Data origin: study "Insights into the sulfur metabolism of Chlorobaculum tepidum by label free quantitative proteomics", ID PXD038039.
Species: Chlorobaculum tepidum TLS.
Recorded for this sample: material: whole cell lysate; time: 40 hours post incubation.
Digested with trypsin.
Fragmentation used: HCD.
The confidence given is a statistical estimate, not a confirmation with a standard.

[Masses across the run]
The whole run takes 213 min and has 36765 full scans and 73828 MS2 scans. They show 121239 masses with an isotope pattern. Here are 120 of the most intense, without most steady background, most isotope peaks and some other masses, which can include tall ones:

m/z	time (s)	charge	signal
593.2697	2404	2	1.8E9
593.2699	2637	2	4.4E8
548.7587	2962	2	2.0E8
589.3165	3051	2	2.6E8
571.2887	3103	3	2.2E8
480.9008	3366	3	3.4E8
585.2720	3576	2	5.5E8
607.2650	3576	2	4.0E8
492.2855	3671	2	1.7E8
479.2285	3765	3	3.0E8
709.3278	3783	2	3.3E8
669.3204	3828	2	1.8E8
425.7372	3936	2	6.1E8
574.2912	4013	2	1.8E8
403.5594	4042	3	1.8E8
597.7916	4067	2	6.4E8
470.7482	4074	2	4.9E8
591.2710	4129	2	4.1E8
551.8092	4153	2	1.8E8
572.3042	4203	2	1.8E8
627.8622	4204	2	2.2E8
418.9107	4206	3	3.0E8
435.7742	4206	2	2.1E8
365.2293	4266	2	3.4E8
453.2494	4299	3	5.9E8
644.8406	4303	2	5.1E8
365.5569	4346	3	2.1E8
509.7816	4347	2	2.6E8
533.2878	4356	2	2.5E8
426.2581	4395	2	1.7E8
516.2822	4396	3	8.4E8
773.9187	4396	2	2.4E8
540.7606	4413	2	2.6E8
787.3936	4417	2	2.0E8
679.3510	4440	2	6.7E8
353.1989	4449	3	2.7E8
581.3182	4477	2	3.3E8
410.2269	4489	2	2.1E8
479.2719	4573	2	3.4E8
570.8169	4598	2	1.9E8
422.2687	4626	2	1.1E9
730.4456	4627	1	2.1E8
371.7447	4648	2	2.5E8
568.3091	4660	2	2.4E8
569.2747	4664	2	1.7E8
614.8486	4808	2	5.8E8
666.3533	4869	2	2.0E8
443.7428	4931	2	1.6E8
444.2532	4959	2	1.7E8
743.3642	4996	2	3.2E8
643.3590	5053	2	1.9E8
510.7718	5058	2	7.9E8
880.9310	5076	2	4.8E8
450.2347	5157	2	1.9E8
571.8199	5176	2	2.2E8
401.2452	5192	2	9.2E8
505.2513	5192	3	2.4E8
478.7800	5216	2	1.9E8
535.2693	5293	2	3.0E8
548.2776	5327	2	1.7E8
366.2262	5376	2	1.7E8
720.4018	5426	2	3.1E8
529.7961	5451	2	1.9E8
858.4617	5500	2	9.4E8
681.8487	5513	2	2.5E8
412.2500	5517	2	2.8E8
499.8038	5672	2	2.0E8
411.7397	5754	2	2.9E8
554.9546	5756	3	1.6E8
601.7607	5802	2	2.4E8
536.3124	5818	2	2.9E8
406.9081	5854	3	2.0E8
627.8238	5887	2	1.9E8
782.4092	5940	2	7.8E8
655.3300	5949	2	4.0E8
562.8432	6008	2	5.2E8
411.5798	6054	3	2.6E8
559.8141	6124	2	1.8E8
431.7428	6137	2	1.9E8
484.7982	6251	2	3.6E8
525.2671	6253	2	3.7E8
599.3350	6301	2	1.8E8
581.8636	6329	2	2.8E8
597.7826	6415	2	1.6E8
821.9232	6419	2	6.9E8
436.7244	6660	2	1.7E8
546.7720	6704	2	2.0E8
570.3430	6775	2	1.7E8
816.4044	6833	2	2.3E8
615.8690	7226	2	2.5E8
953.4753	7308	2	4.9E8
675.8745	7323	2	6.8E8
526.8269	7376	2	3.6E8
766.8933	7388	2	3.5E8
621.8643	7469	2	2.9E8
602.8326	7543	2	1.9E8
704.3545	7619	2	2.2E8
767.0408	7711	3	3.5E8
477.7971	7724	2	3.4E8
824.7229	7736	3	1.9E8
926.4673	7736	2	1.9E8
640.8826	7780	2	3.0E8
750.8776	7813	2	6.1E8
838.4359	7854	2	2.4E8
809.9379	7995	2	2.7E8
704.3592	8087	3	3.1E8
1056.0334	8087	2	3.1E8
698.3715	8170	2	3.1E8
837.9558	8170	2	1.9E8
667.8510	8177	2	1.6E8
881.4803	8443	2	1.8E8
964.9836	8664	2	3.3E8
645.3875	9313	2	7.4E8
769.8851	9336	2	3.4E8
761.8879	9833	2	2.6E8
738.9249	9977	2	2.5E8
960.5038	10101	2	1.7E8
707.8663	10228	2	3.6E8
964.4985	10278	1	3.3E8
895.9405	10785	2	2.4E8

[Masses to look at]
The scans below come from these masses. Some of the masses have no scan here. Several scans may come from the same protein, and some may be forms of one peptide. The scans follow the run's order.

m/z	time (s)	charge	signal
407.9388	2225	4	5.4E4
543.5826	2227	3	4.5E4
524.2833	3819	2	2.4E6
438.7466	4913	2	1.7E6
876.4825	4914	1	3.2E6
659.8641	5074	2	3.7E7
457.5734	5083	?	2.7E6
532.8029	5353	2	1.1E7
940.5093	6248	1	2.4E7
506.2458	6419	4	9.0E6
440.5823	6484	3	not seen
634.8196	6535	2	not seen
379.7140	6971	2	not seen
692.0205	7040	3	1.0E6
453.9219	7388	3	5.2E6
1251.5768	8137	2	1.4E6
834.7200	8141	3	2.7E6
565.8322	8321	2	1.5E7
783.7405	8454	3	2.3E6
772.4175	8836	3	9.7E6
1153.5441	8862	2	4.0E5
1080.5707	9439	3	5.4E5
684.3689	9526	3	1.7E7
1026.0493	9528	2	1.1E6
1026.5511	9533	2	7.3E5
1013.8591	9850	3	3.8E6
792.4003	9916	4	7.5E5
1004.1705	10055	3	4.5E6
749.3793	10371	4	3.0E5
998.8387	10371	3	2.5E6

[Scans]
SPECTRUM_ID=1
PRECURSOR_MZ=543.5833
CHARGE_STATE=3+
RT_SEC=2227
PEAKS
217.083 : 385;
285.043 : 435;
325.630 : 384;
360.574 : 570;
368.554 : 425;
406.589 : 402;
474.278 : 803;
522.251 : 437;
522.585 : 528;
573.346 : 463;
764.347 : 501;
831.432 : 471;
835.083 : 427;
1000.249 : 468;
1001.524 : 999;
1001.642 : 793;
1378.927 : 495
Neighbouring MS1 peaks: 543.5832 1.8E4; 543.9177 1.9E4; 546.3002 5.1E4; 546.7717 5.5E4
Assignment: TDDRYM(ox)EEVNKGR
Est. probability: 90%
Source protein: Coproporphyrinogen-III oxidase (hemN, Q8KFF5)
Peak annotations: 217.08: b2, 474.28: y4, 522.25: precursor-CH4SO^3+, 522.59: precursor-CH4SO^3+ 13C, 573.35: y5, 764.35: y12^2+, 831.43: y7

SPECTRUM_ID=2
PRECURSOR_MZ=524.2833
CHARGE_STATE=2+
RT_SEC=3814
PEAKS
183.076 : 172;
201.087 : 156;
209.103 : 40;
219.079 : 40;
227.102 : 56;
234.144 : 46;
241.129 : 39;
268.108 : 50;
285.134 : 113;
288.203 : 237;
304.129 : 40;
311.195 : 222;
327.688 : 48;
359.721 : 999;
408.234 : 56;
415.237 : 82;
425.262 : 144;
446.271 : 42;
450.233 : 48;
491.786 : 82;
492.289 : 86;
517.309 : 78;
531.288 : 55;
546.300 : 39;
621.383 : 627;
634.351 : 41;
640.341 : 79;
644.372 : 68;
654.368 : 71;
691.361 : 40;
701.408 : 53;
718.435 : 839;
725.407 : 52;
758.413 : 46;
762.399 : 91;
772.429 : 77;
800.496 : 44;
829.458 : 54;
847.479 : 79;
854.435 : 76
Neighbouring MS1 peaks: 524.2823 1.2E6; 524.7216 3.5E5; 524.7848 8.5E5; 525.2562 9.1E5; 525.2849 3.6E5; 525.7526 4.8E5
Assignment: EAEPPVHLR
Est. probability: 99%
Source protein: Membrane protein, putative (CT1887, Q8KBA2)
Peak annotations: 183.08: b2-H2O, 201.09: b2, 227.10: int. EP, 288.20: y2, 311.20: y5^2+, 359.72: y6^2+, 408.23: y3-NH3, 415.24: y7-H2O^2+, 425.26: y3, 621.38: y5, 701.41: y6-NH3, 718.44: y6, 847.48: y7

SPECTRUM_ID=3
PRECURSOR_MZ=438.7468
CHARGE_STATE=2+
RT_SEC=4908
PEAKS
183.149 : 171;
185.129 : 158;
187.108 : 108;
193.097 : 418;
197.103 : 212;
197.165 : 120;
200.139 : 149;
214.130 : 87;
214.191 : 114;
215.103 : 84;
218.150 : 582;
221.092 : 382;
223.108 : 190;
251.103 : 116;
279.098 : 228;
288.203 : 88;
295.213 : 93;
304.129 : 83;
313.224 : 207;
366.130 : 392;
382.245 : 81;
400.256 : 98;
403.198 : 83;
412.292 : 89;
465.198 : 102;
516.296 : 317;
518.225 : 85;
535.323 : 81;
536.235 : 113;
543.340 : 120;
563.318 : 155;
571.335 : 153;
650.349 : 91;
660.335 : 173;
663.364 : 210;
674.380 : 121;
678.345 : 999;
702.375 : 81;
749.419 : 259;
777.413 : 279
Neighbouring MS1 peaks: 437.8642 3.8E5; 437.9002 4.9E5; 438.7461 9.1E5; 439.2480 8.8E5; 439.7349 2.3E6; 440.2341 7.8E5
Assignment: GRFPIMR
Est. probability: 90%
Source protein: Coproporphyrinogen-III oxidase (hemN, Q8KFF5)
Peak annotations: 197.10: b2-NH3, 214.13: b2, 516.30: y4, 543.34: a5, 571.34: b5, 663.36: y5, 674.38: a6, 702.38: b6

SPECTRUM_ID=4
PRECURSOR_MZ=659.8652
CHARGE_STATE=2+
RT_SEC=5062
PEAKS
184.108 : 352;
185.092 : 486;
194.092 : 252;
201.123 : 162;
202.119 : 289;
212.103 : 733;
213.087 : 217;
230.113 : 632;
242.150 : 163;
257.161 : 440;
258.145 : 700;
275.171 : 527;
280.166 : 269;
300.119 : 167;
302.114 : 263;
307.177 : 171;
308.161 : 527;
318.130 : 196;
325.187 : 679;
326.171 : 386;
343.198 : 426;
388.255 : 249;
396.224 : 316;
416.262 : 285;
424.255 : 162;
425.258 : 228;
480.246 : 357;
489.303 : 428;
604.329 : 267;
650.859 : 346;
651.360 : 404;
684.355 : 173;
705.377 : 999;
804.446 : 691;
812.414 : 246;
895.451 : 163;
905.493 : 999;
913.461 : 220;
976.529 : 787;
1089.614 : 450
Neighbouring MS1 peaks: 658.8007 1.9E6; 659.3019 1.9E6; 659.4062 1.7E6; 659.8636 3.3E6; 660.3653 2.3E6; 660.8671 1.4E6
Assignment: QTLATVTDTIQK
Est. probability: 99%
Source protein: Coproporphyrinogen-III oxidase (hemN, Q8KFF5)
Peak annotations: 201.12: int. TV, 202.12: a2, 212.10: b2-H2O, 213.09: b2-NH3, 230.11: b2, 242.15: int. IQ, 257.16: y2-H2O, 258.15: y2-NH3, 275.17: y2, 300.12: int. TDT-H2O, 318.13: int. TDT, 325.19: b3-H2O, 326.17: b3-NH3, 343.20: b3, 388.26: y3, 396.22: b4-H2O, 489.30: y4, 604.33: y5, 650.86: precursor-H2O^2+, 651.36: precursor-H2O^2+ 13C, 705.38: y6, 804.45: y7, 812.41: b8-H2O, 905.49: y8, 913.46: b9-H2O, 976.53: y9, 1089.61: y10

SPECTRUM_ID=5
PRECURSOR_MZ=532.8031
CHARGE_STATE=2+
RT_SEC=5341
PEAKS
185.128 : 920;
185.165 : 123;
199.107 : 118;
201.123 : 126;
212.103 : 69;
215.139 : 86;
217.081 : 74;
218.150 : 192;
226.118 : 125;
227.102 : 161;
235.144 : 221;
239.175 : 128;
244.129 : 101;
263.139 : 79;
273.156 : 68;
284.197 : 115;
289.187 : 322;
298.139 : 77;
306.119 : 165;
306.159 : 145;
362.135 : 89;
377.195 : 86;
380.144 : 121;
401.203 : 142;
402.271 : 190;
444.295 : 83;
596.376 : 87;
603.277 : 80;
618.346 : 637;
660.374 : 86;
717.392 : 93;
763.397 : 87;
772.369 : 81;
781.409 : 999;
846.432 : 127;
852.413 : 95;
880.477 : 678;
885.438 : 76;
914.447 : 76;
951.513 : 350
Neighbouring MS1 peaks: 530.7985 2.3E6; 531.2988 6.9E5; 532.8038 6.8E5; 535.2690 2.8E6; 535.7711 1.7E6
Assignment: LAVYSEIAAK
Est. probability: 99%
Source protein: DUF1318 domain-containing protein (CT1722, Q8KBR2)
Peak annotations: 185.13: b2, 201.12: y2-NH3, 217.08: int. SE, 218.15: y2, 235.14: int. VY-CO, 263.14: int. VY, 284.20: b3, 289.19: y3, 362.14: int. YSE-H2O, 380.14: int. YSE, 401.20: int. SEIA, 402.27: y4, 618.35: y6, 763.40: y7-H2O, 781.41: y7, 880.48: y8, 951.51: y9

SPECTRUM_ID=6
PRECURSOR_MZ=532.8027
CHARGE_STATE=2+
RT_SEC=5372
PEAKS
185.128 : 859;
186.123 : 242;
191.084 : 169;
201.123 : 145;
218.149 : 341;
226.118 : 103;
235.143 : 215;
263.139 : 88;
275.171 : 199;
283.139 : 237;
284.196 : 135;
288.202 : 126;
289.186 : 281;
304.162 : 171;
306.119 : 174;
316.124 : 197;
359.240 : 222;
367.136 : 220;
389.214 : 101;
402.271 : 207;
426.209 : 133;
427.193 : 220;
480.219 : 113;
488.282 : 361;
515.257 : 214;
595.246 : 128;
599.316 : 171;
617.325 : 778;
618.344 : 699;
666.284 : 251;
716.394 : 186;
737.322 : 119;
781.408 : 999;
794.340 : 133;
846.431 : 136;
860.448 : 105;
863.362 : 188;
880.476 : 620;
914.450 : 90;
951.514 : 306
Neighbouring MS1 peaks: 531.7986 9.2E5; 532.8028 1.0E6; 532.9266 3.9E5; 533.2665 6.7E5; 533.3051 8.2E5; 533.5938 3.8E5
Same precursor as scan 5. Shared peaks include scan 5's b3, y2, y3, y4, y6, y7, y8 and y9.
Assignment: LAVYSEIAAK
Est. probability: 99%
Source protein: DUF1318 domain-containing protein (CT1722, Q8KBR2)
Peak annotations: 185.13: b2, 201.12: y2-NH3, 218.15: y2, 235.14: int. VY-CO, 263.14: int. VY, 284.20: b3, 289.19: y3, 402.27: y4, 618.34: y6, 781.41: y7, 880.48: y8, 951.51: y9
Another precursor seems to contribute: DNHIDAAGSVEEAIR (3+, m/z 532.93): 288.20: y2, 359.24: y3, 367.14: b3, 480.22: b4, 488.28: y4, 595.25: b5, 617.33: y5, 666.28: b6, 716.39: y6, 737.32: b7, 794.34: b8, 860.45: y8

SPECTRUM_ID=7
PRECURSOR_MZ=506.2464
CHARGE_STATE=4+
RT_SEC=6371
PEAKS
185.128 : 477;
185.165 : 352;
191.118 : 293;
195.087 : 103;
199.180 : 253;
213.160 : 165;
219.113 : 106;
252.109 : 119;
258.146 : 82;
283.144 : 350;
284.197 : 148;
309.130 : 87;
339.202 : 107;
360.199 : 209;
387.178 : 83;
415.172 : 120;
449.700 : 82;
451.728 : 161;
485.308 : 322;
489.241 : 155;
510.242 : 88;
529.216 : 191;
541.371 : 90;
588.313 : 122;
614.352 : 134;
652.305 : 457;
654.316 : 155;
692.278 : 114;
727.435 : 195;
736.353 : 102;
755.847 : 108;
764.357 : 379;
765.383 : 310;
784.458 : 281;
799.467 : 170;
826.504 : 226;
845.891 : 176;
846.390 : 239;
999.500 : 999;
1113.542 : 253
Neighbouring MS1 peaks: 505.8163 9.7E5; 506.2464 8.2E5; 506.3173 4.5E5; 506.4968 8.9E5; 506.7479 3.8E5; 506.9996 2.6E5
Assignment: LAFYGYGHNPHLYEGQR
Est. probability: 99%
Source protein: Coproporphyrinogen-III oxidase (hemN, Q8KFF5)
Peak annotations: 185.13: b2, 191.12: int. AF-CO, 195.09: int. GH, 219.11: int. AF, 252.11: int. HN, 309.13: int. GHN, 360.20: y3, 415.17: int. GYGH, 451.73: y7^2+, 489.24: y4, 652.31: y5, 654.32: y11^2+, 755.85: y13-NH3^2+, 764.36: y13^2+, 765.38: y6, 845.89: y14^2+, 846.39: y14^2+ 13C, 999.50: y8, 1113.54: y9

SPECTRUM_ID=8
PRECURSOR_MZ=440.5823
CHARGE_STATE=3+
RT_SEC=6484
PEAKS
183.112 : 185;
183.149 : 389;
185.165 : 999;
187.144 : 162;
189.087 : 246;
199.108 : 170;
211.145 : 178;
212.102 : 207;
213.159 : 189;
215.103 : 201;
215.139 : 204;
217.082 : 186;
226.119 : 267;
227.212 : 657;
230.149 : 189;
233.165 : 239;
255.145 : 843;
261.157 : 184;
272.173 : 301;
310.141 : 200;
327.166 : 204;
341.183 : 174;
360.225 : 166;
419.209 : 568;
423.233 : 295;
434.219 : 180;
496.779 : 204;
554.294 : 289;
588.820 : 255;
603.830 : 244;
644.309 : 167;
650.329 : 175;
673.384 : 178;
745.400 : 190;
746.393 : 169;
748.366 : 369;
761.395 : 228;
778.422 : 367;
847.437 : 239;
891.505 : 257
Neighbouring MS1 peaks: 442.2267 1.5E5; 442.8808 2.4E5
Assignment: LVDTLFRDVNK
Est. probability: 99%
Source protein: Coproporphyrinogen-III oxidase (hemN, Q8KFF5)
Peak annotations: 185.17: a2, 213.16: b2, 261.16: y2, 360.23: y3, 496.78: y8^2+, 554.29: y9^2+, 603.83: y10^2+, 761.40: y6-NH3, 778.42: y6, 891.51: y7

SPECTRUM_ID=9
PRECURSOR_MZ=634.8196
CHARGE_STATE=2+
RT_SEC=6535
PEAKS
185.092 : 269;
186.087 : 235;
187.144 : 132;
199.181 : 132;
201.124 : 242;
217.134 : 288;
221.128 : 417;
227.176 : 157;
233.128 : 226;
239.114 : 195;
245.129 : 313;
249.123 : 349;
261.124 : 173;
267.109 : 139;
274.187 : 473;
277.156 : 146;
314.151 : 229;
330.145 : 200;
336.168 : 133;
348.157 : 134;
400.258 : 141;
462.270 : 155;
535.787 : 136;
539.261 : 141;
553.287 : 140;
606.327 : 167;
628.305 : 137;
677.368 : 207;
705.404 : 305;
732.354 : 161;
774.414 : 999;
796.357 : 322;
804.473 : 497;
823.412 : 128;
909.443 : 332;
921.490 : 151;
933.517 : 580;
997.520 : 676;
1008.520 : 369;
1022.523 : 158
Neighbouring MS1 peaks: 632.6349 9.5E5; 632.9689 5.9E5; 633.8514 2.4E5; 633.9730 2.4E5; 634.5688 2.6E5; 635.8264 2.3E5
Assignment: YPSFPAGTW(ox)VK
Est. probability: 70%
Source protein: DUF1318 domain-containing protein (CT1722, Q8KBR2), if the peptide is right
Peak annotations: 233.13: a2, 261.12: b2, 330.15: b3-H2O, 348.16: b3, 553.29: y10^2+, 606.33: y5, 677.37: y6, 774.41: y7, 921.49: y8, 1008.52: y9

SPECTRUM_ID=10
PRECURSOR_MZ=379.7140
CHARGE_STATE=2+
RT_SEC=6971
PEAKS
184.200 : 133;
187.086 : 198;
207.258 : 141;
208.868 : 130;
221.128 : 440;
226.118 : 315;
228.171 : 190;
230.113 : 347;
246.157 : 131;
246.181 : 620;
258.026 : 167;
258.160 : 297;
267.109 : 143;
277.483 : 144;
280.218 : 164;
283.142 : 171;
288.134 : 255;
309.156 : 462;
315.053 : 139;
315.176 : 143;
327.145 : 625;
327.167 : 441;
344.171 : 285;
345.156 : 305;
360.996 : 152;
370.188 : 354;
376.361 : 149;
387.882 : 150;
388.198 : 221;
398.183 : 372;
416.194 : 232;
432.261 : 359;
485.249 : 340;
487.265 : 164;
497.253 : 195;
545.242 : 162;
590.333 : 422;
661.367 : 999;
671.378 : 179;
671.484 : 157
Assignment: PAGTWVK
Est. probability: 98%
Source protein: DUF1318 domain-containing protein (CT1722, Q8KBR2)
Peak annotations: 226.12: b3, 228.17: y2-H2O, 230.11: int. AGT, 246.18: y2, 309.16: b4-H2O, 327.15: int. GTW-H2O, 327.17: b4, 345.16: int. GTW, 416.19: int. AGTW, 432.26: y3, 590.33: y5, 661.37: y6

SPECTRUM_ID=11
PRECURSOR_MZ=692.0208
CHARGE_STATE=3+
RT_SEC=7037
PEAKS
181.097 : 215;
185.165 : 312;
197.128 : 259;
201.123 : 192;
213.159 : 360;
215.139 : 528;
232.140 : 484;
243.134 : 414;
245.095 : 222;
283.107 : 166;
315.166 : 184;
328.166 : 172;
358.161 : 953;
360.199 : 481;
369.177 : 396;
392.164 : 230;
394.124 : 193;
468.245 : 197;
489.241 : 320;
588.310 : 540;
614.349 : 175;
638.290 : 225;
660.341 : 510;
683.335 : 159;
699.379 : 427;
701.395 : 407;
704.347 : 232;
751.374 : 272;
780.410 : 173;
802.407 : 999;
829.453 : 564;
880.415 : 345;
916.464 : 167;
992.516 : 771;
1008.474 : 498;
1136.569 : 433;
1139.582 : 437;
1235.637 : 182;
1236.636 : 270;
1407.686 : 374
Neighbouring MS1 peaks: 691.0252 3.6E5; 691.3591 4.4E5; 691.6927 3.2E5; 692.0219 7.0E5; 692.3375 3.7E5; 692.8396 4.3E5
Assignment: LEDLPVGDVKQELYDQGR
Est. probability: 99%
Source protein: Coproporphyrinogen-III oxidase (hemN, Q8KFF5)
Peak annotations: 197.13: int. PV, 215.14: a2, 232.14: y2, 243.13: b2, 358.16: b3, 360.20: y3, 369.18: int. PVGD, 468.25: int. PVGDV, 638.29: y5, 704.35: y12^2+, 751.37: y6, 802.41: y14^2+, 880.42: y7, 916.46: y16^2+, 1008.47: y8, 1136.57: y9, 1235.64: y10, 1407.69: y12
Another precursor seems to contribute: M(ox)PFYQIVAADGR (2+, m/z 692.34): 245.10: b2, 392.16: b3, 489.24: y5, 588.31: y6, 701.40: y7, 829.45: y8, 992.52: y9, 1139.58: y10, 1236.64: y11

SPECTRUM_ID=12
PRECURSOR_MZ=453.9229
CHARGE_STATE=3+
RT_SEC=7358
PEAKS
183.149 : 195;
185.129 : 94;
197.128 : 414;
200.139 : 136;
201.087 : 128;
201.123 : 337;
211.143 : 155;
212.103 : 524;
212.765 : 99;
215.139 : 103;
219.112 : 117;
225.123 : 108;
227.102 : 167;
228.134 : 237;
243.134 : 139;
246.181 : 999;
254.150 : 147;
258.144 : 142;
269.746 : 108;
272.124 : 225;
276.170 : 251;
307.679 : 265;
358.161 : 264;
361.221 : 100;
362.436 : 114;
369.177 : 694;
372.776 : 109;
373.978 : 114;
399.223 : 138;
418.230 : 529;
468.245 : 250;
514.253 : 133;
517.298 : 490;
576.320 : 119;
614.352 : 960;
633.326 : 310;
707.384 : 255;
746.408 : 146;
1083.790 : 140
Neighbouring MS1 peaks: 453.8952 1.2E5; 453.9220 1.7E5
Assignment: FKLEDLPVGDVK
Est. probability: 99%
Source protein: Coproporphyrinogen-III oxidase (hemN, Q8KFF5)
Peak annotations: 246.18: y2, 254.15: int. PVG, 272.12: int. VGD, 276.17: b2, 307.68: y6^2+, 358.16: int. LED, 369.18: int. PVGD, 418.23: y4, 468.25: int. PVGDV, 517.30: y5, 614.35: y6, 633.33: b5, 746.41: b6

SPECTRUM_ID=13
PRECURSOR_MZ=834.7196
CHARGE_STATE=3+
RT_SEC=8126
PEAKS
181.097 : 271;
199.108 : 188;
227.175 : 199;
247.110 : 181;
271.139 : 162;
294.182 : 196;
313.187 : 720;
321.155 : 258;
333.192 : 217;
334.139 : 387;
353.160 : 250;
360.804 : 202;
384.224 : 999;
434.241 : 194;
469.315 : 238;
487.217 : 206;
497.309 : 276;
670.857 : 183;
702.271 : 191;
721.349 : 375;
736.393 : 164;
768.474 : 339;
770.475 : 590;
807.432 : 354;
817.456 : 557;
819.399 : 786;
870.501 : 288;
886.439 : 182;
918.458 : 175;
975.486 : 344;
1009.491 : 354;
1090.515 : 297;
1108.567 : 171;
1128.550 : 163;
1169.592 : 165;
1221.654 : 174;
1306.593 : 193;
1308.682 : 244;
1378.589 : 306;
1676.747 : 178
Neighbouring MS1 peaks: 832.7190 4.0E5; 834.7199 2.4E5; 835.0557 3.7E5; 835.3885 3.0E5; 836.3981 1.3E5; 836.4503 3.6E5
Assignment: YTSYPTIPSWSEDGVTQEQWK
Est. probability: 90%
Source protein: Coproporphyrinogen-III oxidase (hemN, Q8KFF5)
Peak annotations: 247.11: b2-H2O, 333.19: y2, 334.14: b3-H2O, 487.22: int. TQEQ, 702.27: int. PSWSED, 819.40: y6, 918.46: y7, 975.49: y8, 1090.52: y9, 1306.59: y11, 1676.75: y14

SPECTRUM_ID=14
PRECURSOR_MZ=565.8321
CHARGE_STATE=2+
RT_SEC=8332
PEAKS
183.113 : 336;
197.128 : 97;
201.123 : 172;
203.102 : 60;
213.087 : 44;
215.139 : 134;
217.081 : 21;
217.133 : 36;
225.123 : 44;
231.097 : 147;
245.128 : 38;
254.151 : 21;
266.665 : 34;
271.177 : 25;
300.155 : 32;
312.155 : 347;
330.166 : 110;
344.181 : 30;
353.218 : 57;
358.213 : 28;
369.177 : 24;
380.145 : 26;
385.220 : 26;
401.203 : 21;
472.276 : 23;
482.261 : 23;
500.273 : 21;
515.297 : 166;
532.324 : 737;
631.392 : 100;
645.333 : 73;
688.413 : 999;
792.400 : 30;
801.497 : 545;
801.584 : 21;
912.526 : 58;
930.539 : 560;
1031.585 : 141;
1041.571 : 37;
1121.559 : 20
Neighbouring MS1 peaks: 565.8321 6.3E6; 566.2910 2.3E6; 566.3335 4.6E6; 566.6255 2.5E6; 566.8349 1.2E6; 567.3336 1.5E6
Assignment: VTEIGVPFLR
Est. probability: 99%
Source protein: Coproporphyrinogen-III oxidase (hemN, Q8KFF5)
Peak annotations: 183.11: b2-H2O, 197.13: int. VP, 201.12: b2, 203.10: int. TE-CO, 213.09: int. TE-H2O, 217.13: int. PF-CO, 231.10: int. TE, 245.13: int. PF, 254.15: int. GVP, 271.18: y2-NH3, 312.16: b3-H2O, 330.17: b3, 344.18: int. TEI, 358.21: int. PFL, 401.20: int. TEIG, 472.28: a5, 482.26: b5-H2O, 500.27: b5, 515.30: y4-NH3, 532.32: y4, 631.39: y5, 688.41: y6, 801.50: y7, 912.53: y8-H2O, 930.54: y8, 1031.59: y9
Another precursor seems to contribute: EIGIYSEIFPYHTK (3+, m/z 566.29): 300.16: b3, 385.22: y3, 645.33: y5, 792.40: y6, 1121.56: y9

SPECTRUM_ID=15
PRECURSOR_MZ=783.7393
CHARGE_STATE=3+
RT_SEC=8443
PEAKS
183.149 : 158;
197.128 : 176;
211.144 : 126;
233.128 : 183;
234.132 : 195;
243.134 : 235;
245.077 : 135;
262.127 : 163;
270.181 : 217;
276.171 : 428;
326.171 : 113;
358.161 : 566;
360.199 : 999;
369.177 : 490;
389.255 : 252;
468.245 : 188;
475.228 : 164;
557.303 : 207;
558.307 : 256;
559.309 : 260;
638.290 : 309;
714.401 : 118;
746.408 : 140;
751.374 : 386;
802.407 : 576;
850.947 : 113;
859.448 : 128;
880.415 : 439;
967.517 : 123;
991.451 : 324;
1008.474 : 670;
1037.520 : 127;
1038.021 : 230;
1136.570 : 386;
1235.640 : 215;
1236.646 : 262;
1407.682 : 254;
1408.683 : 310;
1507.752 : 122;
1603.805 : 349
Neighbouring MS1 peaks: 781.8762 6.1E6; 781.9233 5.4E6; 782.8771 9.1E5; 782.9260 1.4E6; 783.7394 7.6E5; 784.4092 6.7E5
Relative to scan 11, the neutral mass is about 275.16 Da heavier. Shared peaks include scan 11's y5, y6, y7, y8, y9, y10, y12 and y14^2+.
Assignment: FKLEDLPVGDVKQELYDQGR
Est. probability: 99%
Source protein: Coproporphyrinogen-III oxidase (hemN, Q8KFF5)
Peak annotations: 183.15: int. LP-CO, 197.13: int. PV, 211.14: int. LP, 243.13: int. LE, 245.08: int. ED, 276.17: b2, 326.17: int. DLP, 358.16: int. LED, 360.20: y3, 369.18: int. PVGD, 389.26: b3, 468.25: int. PVGDV, 475.23: y4, 638.29: y5, 746.41: b6, 751.37: y6, 802.41: y14^2+, 880.42: y7, 991.45: y8-NH3, 1008.47: y8, 1037.52: y18^2+, 1038.02: y18^2+ 13C, 1136.57: y9, 1235.64: y10, 1236.65: y10 13C, 1407.68: y12, 1408.68: y12 13C, 1603.81: y14

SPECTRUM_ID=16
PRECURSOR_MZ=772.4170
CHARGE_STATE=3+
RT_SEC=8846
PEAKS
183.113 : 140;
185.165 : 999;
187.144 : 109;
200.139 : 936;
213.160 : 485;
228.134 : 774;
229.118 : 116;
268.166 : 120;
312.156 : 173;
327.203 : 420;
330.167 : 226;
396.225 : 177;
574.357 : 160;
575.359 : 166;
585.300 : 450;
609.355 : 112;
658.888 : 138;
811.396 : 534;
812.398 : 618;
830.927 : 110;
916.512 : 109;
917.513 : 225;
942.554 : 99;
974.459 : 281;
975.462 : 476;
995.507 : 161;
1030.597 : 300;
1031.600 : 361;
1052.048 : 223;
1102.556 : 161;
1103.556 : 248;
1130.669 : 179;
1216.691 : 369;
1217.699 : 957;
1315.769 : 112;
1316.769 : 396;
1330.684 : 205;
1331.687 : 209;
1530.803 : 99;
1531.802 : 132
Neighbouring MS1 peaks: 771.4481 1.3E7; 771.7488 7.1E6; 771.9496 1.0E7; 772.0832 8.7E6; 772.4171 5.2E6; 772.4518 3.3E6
Assignment: QTLATVTDTIQKVMELRPDR
Est. probability: 60%
Source protein: Coproporphyrinogen-III oxidase (hemN, Q8KFF5), if the peptide is right
Peak annotations: 396.23: b4-H2O, 1530.80: b14, 1531.80: b14 13C
Another precursor seems to contribute: IVLDTLESLNLKYPEPSPER (3+, m/z 771.75): 213.16: b2, 585.30: y5, 811.40: y7, 974.46: y8, 1102.56: y9

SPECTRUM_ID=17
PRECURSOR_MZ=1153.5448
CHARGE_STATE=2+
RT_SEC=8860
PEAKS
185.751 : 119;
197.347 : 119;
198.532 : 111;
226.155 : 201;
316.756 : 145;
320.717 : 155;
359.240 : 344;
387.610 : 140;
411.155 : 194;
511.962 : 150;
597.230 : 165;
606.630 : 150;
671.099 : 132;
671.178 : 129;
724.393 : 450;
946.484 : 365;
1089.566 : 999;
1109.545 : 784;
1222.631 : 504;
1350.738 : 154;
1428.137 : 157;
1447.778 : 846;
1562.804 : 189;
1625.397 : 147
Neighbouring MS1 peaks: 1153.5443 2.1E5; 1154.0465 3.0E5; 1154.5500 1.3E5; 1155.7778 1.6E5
Assignment: (pyro)-QETSWEDPKLYTEELDIAR
Est. probability: 90%
Source protein: Coproporphyrinogen-III oxidase (hemN, Q8KFF5)
Peak annotations: 226.16: int. PK, 359.24: y3, 411.16: b4-H2O, 597.23: b5-H2O, 724.39: y12^2+, 946.48: y8, 1109.55: y9, 1222.63: y10, 1350.74: y11, 1447.78: y12, 1562.80: y13

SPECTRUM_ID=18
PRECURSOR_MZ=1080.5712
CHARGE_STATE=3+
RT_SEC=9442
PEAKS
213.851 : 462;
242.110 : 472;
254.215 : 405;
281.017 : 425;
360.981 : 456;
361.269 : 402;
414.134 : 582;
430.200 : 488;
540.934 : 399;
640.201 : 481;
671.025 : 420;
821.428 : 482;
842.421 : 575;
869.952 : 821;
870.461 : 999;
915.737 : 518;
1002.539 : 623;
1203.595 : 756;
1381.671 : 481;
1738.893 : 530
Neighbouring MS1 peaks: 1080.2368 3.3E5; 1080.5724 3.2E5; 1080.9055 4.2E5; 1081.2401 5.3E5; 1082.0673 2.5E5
Assignment: AKGLVGEVDNGYIAIPPGAGTEAQQLVETVNK selected as M+1
Est. probability: 60%
Source protein: DUF1318 domain-containing protein (CT1722, Q8KBR2), if the peptide is right
Peak annotations: 821.43: y16^2+, 869.95: y17^2+, 870.46: y17^2+ 13C, 1203.60: b12, 1738.89: y17

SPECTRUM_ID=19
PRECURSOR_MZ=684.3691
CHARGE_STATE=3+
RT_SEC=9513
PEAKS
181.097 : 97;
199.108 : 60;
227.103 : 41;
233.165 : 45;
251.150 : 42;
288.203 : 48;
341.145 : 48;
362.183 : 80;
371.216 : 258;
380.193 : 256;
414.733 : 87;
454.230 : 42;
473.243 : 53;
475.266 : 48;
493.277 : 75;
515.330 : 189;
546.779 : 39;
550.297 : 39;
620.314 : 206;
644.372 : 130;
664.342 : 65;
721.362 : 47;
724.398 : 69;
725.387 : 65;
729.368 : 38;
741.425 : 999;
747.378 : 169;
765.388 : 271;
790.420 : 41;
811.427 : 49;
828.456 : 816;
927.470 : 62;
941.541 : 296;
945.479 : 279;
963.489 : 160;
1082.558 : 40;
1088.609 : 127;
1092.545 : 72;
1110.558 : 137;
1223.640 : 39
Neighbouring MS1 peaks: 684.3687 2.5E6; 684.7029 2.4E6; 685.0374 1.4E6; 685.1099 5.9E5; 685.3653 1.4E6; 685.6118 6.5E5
Assignment: ELHIGGGTPTFLSPENLIR
Est. probability: 99%
Source protein: Coproporphyrinogen-III oxidase (hemN, Q8KFF5)
Peak annotations: 181.10: int. TP-H2O, 199.11: int. TP, 227.10: int. PE, 251.15: int. LH, 288.20: y2, 341.15: int. PEN, 362.18: b3-H2O, 371.22: y6^2+, 380.19: b3, 414.73: y7^2+, 454.23: int. PENL, 473.24: b10-H2O^2+, 475.27: b4-H2O, 493.28: b4, 515.33: y4, 546.78: b11-H2O^2+, 550.30: b5, 644.37: y5, 664.34: b7, 724.40: y6-NH3, 741.43: y6, 747.38: b8-H2O, 765.39: b8, 811.43: y7-NH3, 828.46: y7, 941.54: y8, 945.48: b10-H2O, 963.49: b10, 1082.56: a11, 1088.61: y9, 1092.55: b11-H2O, 1110.56: b11, 1223.64: b12

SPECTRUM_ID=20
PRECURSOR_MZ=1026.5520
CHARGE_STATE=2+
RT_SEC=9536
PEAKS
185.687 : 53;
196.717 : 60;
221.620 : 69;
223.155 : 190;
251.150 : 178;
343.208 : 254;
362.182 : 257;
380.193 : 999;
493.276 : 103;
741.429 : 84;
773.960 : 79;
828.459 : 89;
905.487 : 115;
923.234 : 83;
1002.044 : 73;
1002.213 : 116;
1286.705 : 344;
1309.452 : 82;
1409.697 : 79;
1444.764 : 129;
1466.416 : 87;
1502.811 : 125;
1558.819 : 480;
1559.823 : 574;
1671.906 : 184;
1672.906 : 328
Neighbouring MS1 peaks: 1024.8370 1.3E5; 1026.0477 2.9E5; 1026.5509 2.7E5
Assignment: ELHIGGGTPTFLSPENLIR selected as M+1
Est. probability: 90%
Source protein: Coproporphyrinogen-III oxidase (hemN, Q8KFF5)
Peak annotations: 223.16: int. LH-CO, 251.15: int. LH, 362.18: b3-H2O, 380.19: b3, 493.28: b4, 741.43: y6, 828.46: y7, 1286.71: y11, 1444.76: y13, 1558.82: y15, 1559.82: y15 13C, 1671.91: y16, 1672.91: y16 13C

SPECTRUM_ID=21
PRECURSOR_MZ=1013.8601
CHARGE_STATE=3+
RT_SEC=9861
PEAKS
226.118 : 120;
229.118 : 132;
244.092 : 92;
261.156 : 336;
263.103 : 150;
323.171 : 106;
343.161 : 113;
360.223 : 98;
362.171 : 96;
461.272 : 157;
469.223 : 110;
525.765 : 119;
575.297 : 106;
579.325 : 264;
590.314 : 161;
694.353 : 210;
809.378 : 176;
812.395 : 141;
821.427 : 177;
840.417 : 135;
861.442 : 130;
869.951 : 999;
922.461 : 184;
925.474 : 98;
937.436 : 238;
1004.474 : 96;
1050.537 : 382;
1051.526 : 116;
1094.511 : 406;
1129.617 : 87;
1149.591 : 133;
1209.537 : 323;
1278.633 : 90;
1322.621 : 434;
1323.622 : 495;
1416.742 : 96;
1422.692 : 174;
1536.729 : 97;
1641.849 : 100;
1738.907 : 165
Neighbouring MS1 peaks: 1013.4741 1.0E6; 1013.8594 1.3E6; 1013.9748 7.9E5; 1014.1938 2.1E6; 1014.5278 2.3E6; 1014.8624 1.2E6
Assignment: GLVGEVDNGYIAIPPGAGTEAQQLVETVNK
Est. probability: 90%
Source protein: DUF1318 domain-containing protein (CT1722, Q8KBR2)
Peak annotations: 226.12: int. PGA, 261.16: y2, 323.17: int. PPGA, 360.22: y3, 461.27: y4, 590.31: y5, 821.43: y16^2+, 861.44: y17-NH3^2+, 869.95: y17^2+, 1004.47: b10, 1129.62: y10, 1416.74: y13, 1641.85: y16, 1738.91: y17

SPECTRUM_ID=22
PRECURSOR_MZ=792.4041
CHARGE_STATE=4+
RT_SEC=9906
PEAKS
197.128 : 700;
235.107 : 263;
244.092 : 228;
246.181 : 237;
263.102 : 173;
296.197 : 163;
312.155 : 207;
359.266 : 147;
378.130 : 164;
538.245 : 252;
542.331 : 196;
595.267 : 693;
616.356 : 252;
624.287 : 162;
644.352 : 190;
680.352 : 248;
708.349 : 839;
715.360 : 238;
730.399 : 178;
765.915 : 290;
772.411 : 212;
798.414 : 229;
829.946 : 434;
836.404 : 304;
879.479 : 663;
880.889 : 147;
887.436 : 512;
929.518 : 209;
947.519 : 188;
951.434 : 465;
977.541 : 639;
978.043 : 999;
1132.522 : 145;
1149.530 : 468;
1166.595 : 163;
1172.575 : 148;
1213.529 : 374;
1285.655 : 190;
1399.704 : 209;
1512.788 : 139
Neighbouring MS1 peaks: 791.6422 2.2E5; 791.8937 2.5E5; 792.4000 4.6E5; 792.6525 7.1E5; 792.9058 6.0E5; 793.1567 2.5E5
Assignment: RM(ox)SFGIQDFDPVVQAEINRPQSFELVK
Est. probability: 99%
Source protein: Coproporphyrinogen-III oxidase (hemN, Q8KFF5)
Peak annotations: 197.13: int. PV, 235.11: int. SF, 244.09: int. QD, 246.18: y2, 263.10: int. DF, 296.20: int. PVV, 312.16: int. DPV, 359.27: y3, 378.13: int. DFD, 538.25: b4, 595.27: b5, 644.35: b6-CH4SO, 680.35: a6, 708.35: b6, 730.40: y12^2+, 765.92: y13^2+, 772.41: b7-CH4SO, 829.95: y14^2+, 836.40: b7, 879.48: y15^2+, 887.44: b8-CH4SO, 947.52: y8, 951.43: b8, 977.54: y17^2+, 978.04: y17^2+ 13C, 1149.53: b10-CH4SO, 1213.53: b10

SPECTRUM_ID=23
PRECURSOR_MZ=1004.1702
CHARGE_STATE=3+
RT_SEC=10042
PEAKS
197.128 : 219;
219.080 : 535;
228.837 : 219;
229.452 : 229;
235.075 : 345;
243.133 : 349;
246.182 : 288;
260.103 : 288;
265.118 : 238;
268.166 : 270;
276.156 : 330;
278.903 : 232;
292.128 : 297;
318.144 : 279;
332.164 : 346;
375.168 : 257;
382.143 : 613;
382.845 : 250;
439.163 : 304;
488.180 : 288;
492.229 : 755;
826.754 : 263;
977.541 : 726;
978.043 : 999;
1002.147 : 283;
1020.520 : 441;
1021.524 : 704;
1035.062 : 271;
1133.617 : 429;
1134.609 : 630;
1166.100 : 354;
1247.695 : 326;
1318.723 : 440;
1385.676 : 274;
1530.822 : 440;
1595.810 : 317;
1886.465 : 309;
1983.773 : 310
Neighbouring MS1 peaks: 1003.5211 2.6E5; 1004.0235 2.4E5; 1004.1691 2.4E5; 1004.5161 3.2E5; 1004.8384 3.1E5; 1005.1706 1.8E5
Compared with scan 22, this peptide measures about 156.10 Da lighter. The peaks in common include that scan's y2 and y17^2+. Shifted by that mass: scan 22's b4 to 382.14 (b3 here), b5 to 439.16 (b4 here).
Assignment: M(ox)SFGIQDFDPVVQAEINRPQSFELVK
Est. probability: 90%
Source protein: Coproporphyrinogen-III oxidase (hemN, Q8KFF5)
Peak annotations: 235.08: b2, 246.18: y2, 292.13: int. SFG, 318.14: b3-CH4SO, 375.17: b4-CH4SO, 382.14: b3, 439.16: b4, 977.54: y17^2+, 978.04: y17^2+ 13C, 1035.06: y18^2+, 1166.10: y20^2+, 1530.82: y13

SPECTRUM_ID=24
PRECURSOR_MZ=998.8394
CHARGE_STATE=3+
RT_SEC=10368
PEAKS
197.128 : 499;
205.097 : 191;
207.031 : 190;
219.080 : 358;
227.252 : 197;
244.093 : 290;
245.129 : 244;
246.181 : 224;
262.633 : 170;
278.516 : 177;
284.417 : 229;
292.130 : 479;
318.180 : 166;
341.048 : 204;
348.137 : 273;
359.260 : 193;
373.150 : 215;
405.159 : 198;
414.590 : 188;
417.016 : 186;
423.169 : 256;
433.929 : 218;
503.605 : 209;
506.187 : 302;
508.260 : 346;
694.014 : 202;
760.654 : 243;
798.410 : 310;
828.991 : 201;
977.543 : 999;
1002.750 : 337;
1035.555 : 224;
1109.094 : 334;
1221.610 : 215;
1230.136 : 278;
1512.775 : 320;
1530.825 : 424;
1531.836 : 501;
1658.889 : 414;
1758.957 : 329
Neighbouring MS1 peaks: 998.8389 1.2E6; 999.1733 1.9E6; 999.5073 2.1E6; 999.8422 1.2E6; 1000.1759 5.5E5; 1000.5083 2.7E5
Against scan 23, the neutral mass is about 15.99 Da lighter. Shared peaks include that scan's y2, y13 and y17^2+. Moved by the same mass: scan 23's b2 to 219.08, b4 to 423.17.
Assignment: MSFGIQDFDPVVQAEINRPQSFELVK
Est. probability: 90%
Source protein: Coproporphyrinogen-III oxidase (hemN, Q8KFF5)
Peak annotations: 219.08: b2, 246.18: y2, 292.13: int. SFG, 318.18: int. FGI, 348.14: b3-H2O, 359.26: y3, 405.16: b4-H2O, 423.17: b4, 506.19: int. QDFD, 977.54: y17^2+, 1221.61: y21-NH3^2+, 1230.14: y21^2+, 1530.83: y13, 1531.84: y13 13C, 1658.89: y14

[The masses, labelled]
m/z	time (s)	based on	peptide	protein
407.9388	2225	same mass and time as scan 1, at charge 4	TDDRYM(ox)EEVNKGR	hemN
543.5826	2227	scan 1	TDDRYM(ox)EEVNKGR	hemN
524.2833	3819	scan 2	EAEPPVHLR	Membrane protein, putative (Q8KBA2)
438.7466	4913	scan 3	GRFPIMR	hemN
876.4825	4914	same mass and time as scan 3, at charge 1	GRFPIMR	hemN
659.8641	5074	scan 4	QTLATVTDTIQK	hemN
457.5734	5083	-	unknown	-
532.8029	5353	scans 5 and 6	LAVYSEIAAK	DUF1318 domain-containing protein (Q8KBR2)
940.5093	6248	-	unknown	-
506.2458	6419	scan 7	LAFYGYGHNPHLYEGQR	hemN
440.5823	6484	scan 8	LVDTLFRDVNK	hemN
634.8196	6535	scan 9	YPSFPAGTW(ox)VK (uncertain)	DUF1318 domain-containing protein (Q8KBR2), if the peptide is right
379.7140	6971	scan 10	PAGTWVK	DUF1318 domain-containing protein (Q8KBR2)
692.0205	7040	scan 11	LEDLPVGDVKQELYDQGR	hemN
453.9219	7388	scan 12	FKLEDLPVGDVK	hemN
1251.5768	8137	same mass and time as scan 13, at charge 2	YTSYPTIPSWSEDGVTQEQWK	hemN
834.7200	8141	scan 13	YTSYPTIPSWSEDGVTQEQWK	hemN
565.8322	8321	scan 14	VTEIGVPFLR	hemN
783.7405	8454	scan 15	FKLEDLPVGDVKQELYDQGR	hemN
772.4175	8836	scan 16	QTLATVTDTIQKVMELRPDR (uncertain)	hemN, if the peptide is right
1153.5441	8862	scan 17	(pyro)-QETSWEDPKLYTEELDIAR	hemN
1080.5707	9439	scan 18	AKGLVGEVDNGYIAIPPGAGTEAQQLVETVNK selected as M+1 (uncertain)	DUF1318 domain-containing protein (Q8KBR2), if the peptide is right
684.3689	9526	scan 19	ELHIGGGTPTFLSPENLIR	hemN
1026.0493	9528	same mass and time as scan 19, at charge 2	ELHIGGGTPTFLSPENLIR	hemN
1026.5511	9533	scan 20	ELHIGGGTPTFLSPENLIR selected as M+1	hemN
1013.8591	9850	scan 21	GLVGEVDNGYIAIPPGAGTEAQQLVETVNK	DUF1318 domain-containing protein (Q8KBR2)
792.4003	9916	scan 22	RM(ox)SFGIQDFDPVVQAEINRPQSFELVK	hemN
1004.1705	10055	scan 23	M(ox)SFGIQDFDPVVQAEINRPQSFELVK	hemN
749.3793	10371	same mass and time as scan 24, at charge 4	MSFGIQDFDPVVQAEINRPQSFELVK	hemN
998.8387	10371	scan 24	MSFGIQDFDPVVQAEINRPQSFELVK	hemN

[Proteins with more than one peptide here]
- Scans 1, 3, 4, 7, 8, 11, 12, 13, 14, 15, 17, 19, 20, 22, 23 and 24: 14 peptides of Coproporphyrinogen-III oxidase (hemN, Q8KFF5). These scans cover residues 20-40, 111-140, 170-196, 221-232, 241-257, 259-278, 346-363, 385-403 and 424-433 of its 476 residues. Scan 16 may belong here too.
- Scans 5, 6, 10 and 21: 3 peptides of DUF1318 domain-containing protein (CT1722, Q8KBR2). These scans cover residues 42-71, 74-83 and 104-110 of its 118 residues. Scans 9 and 18 may belong here too.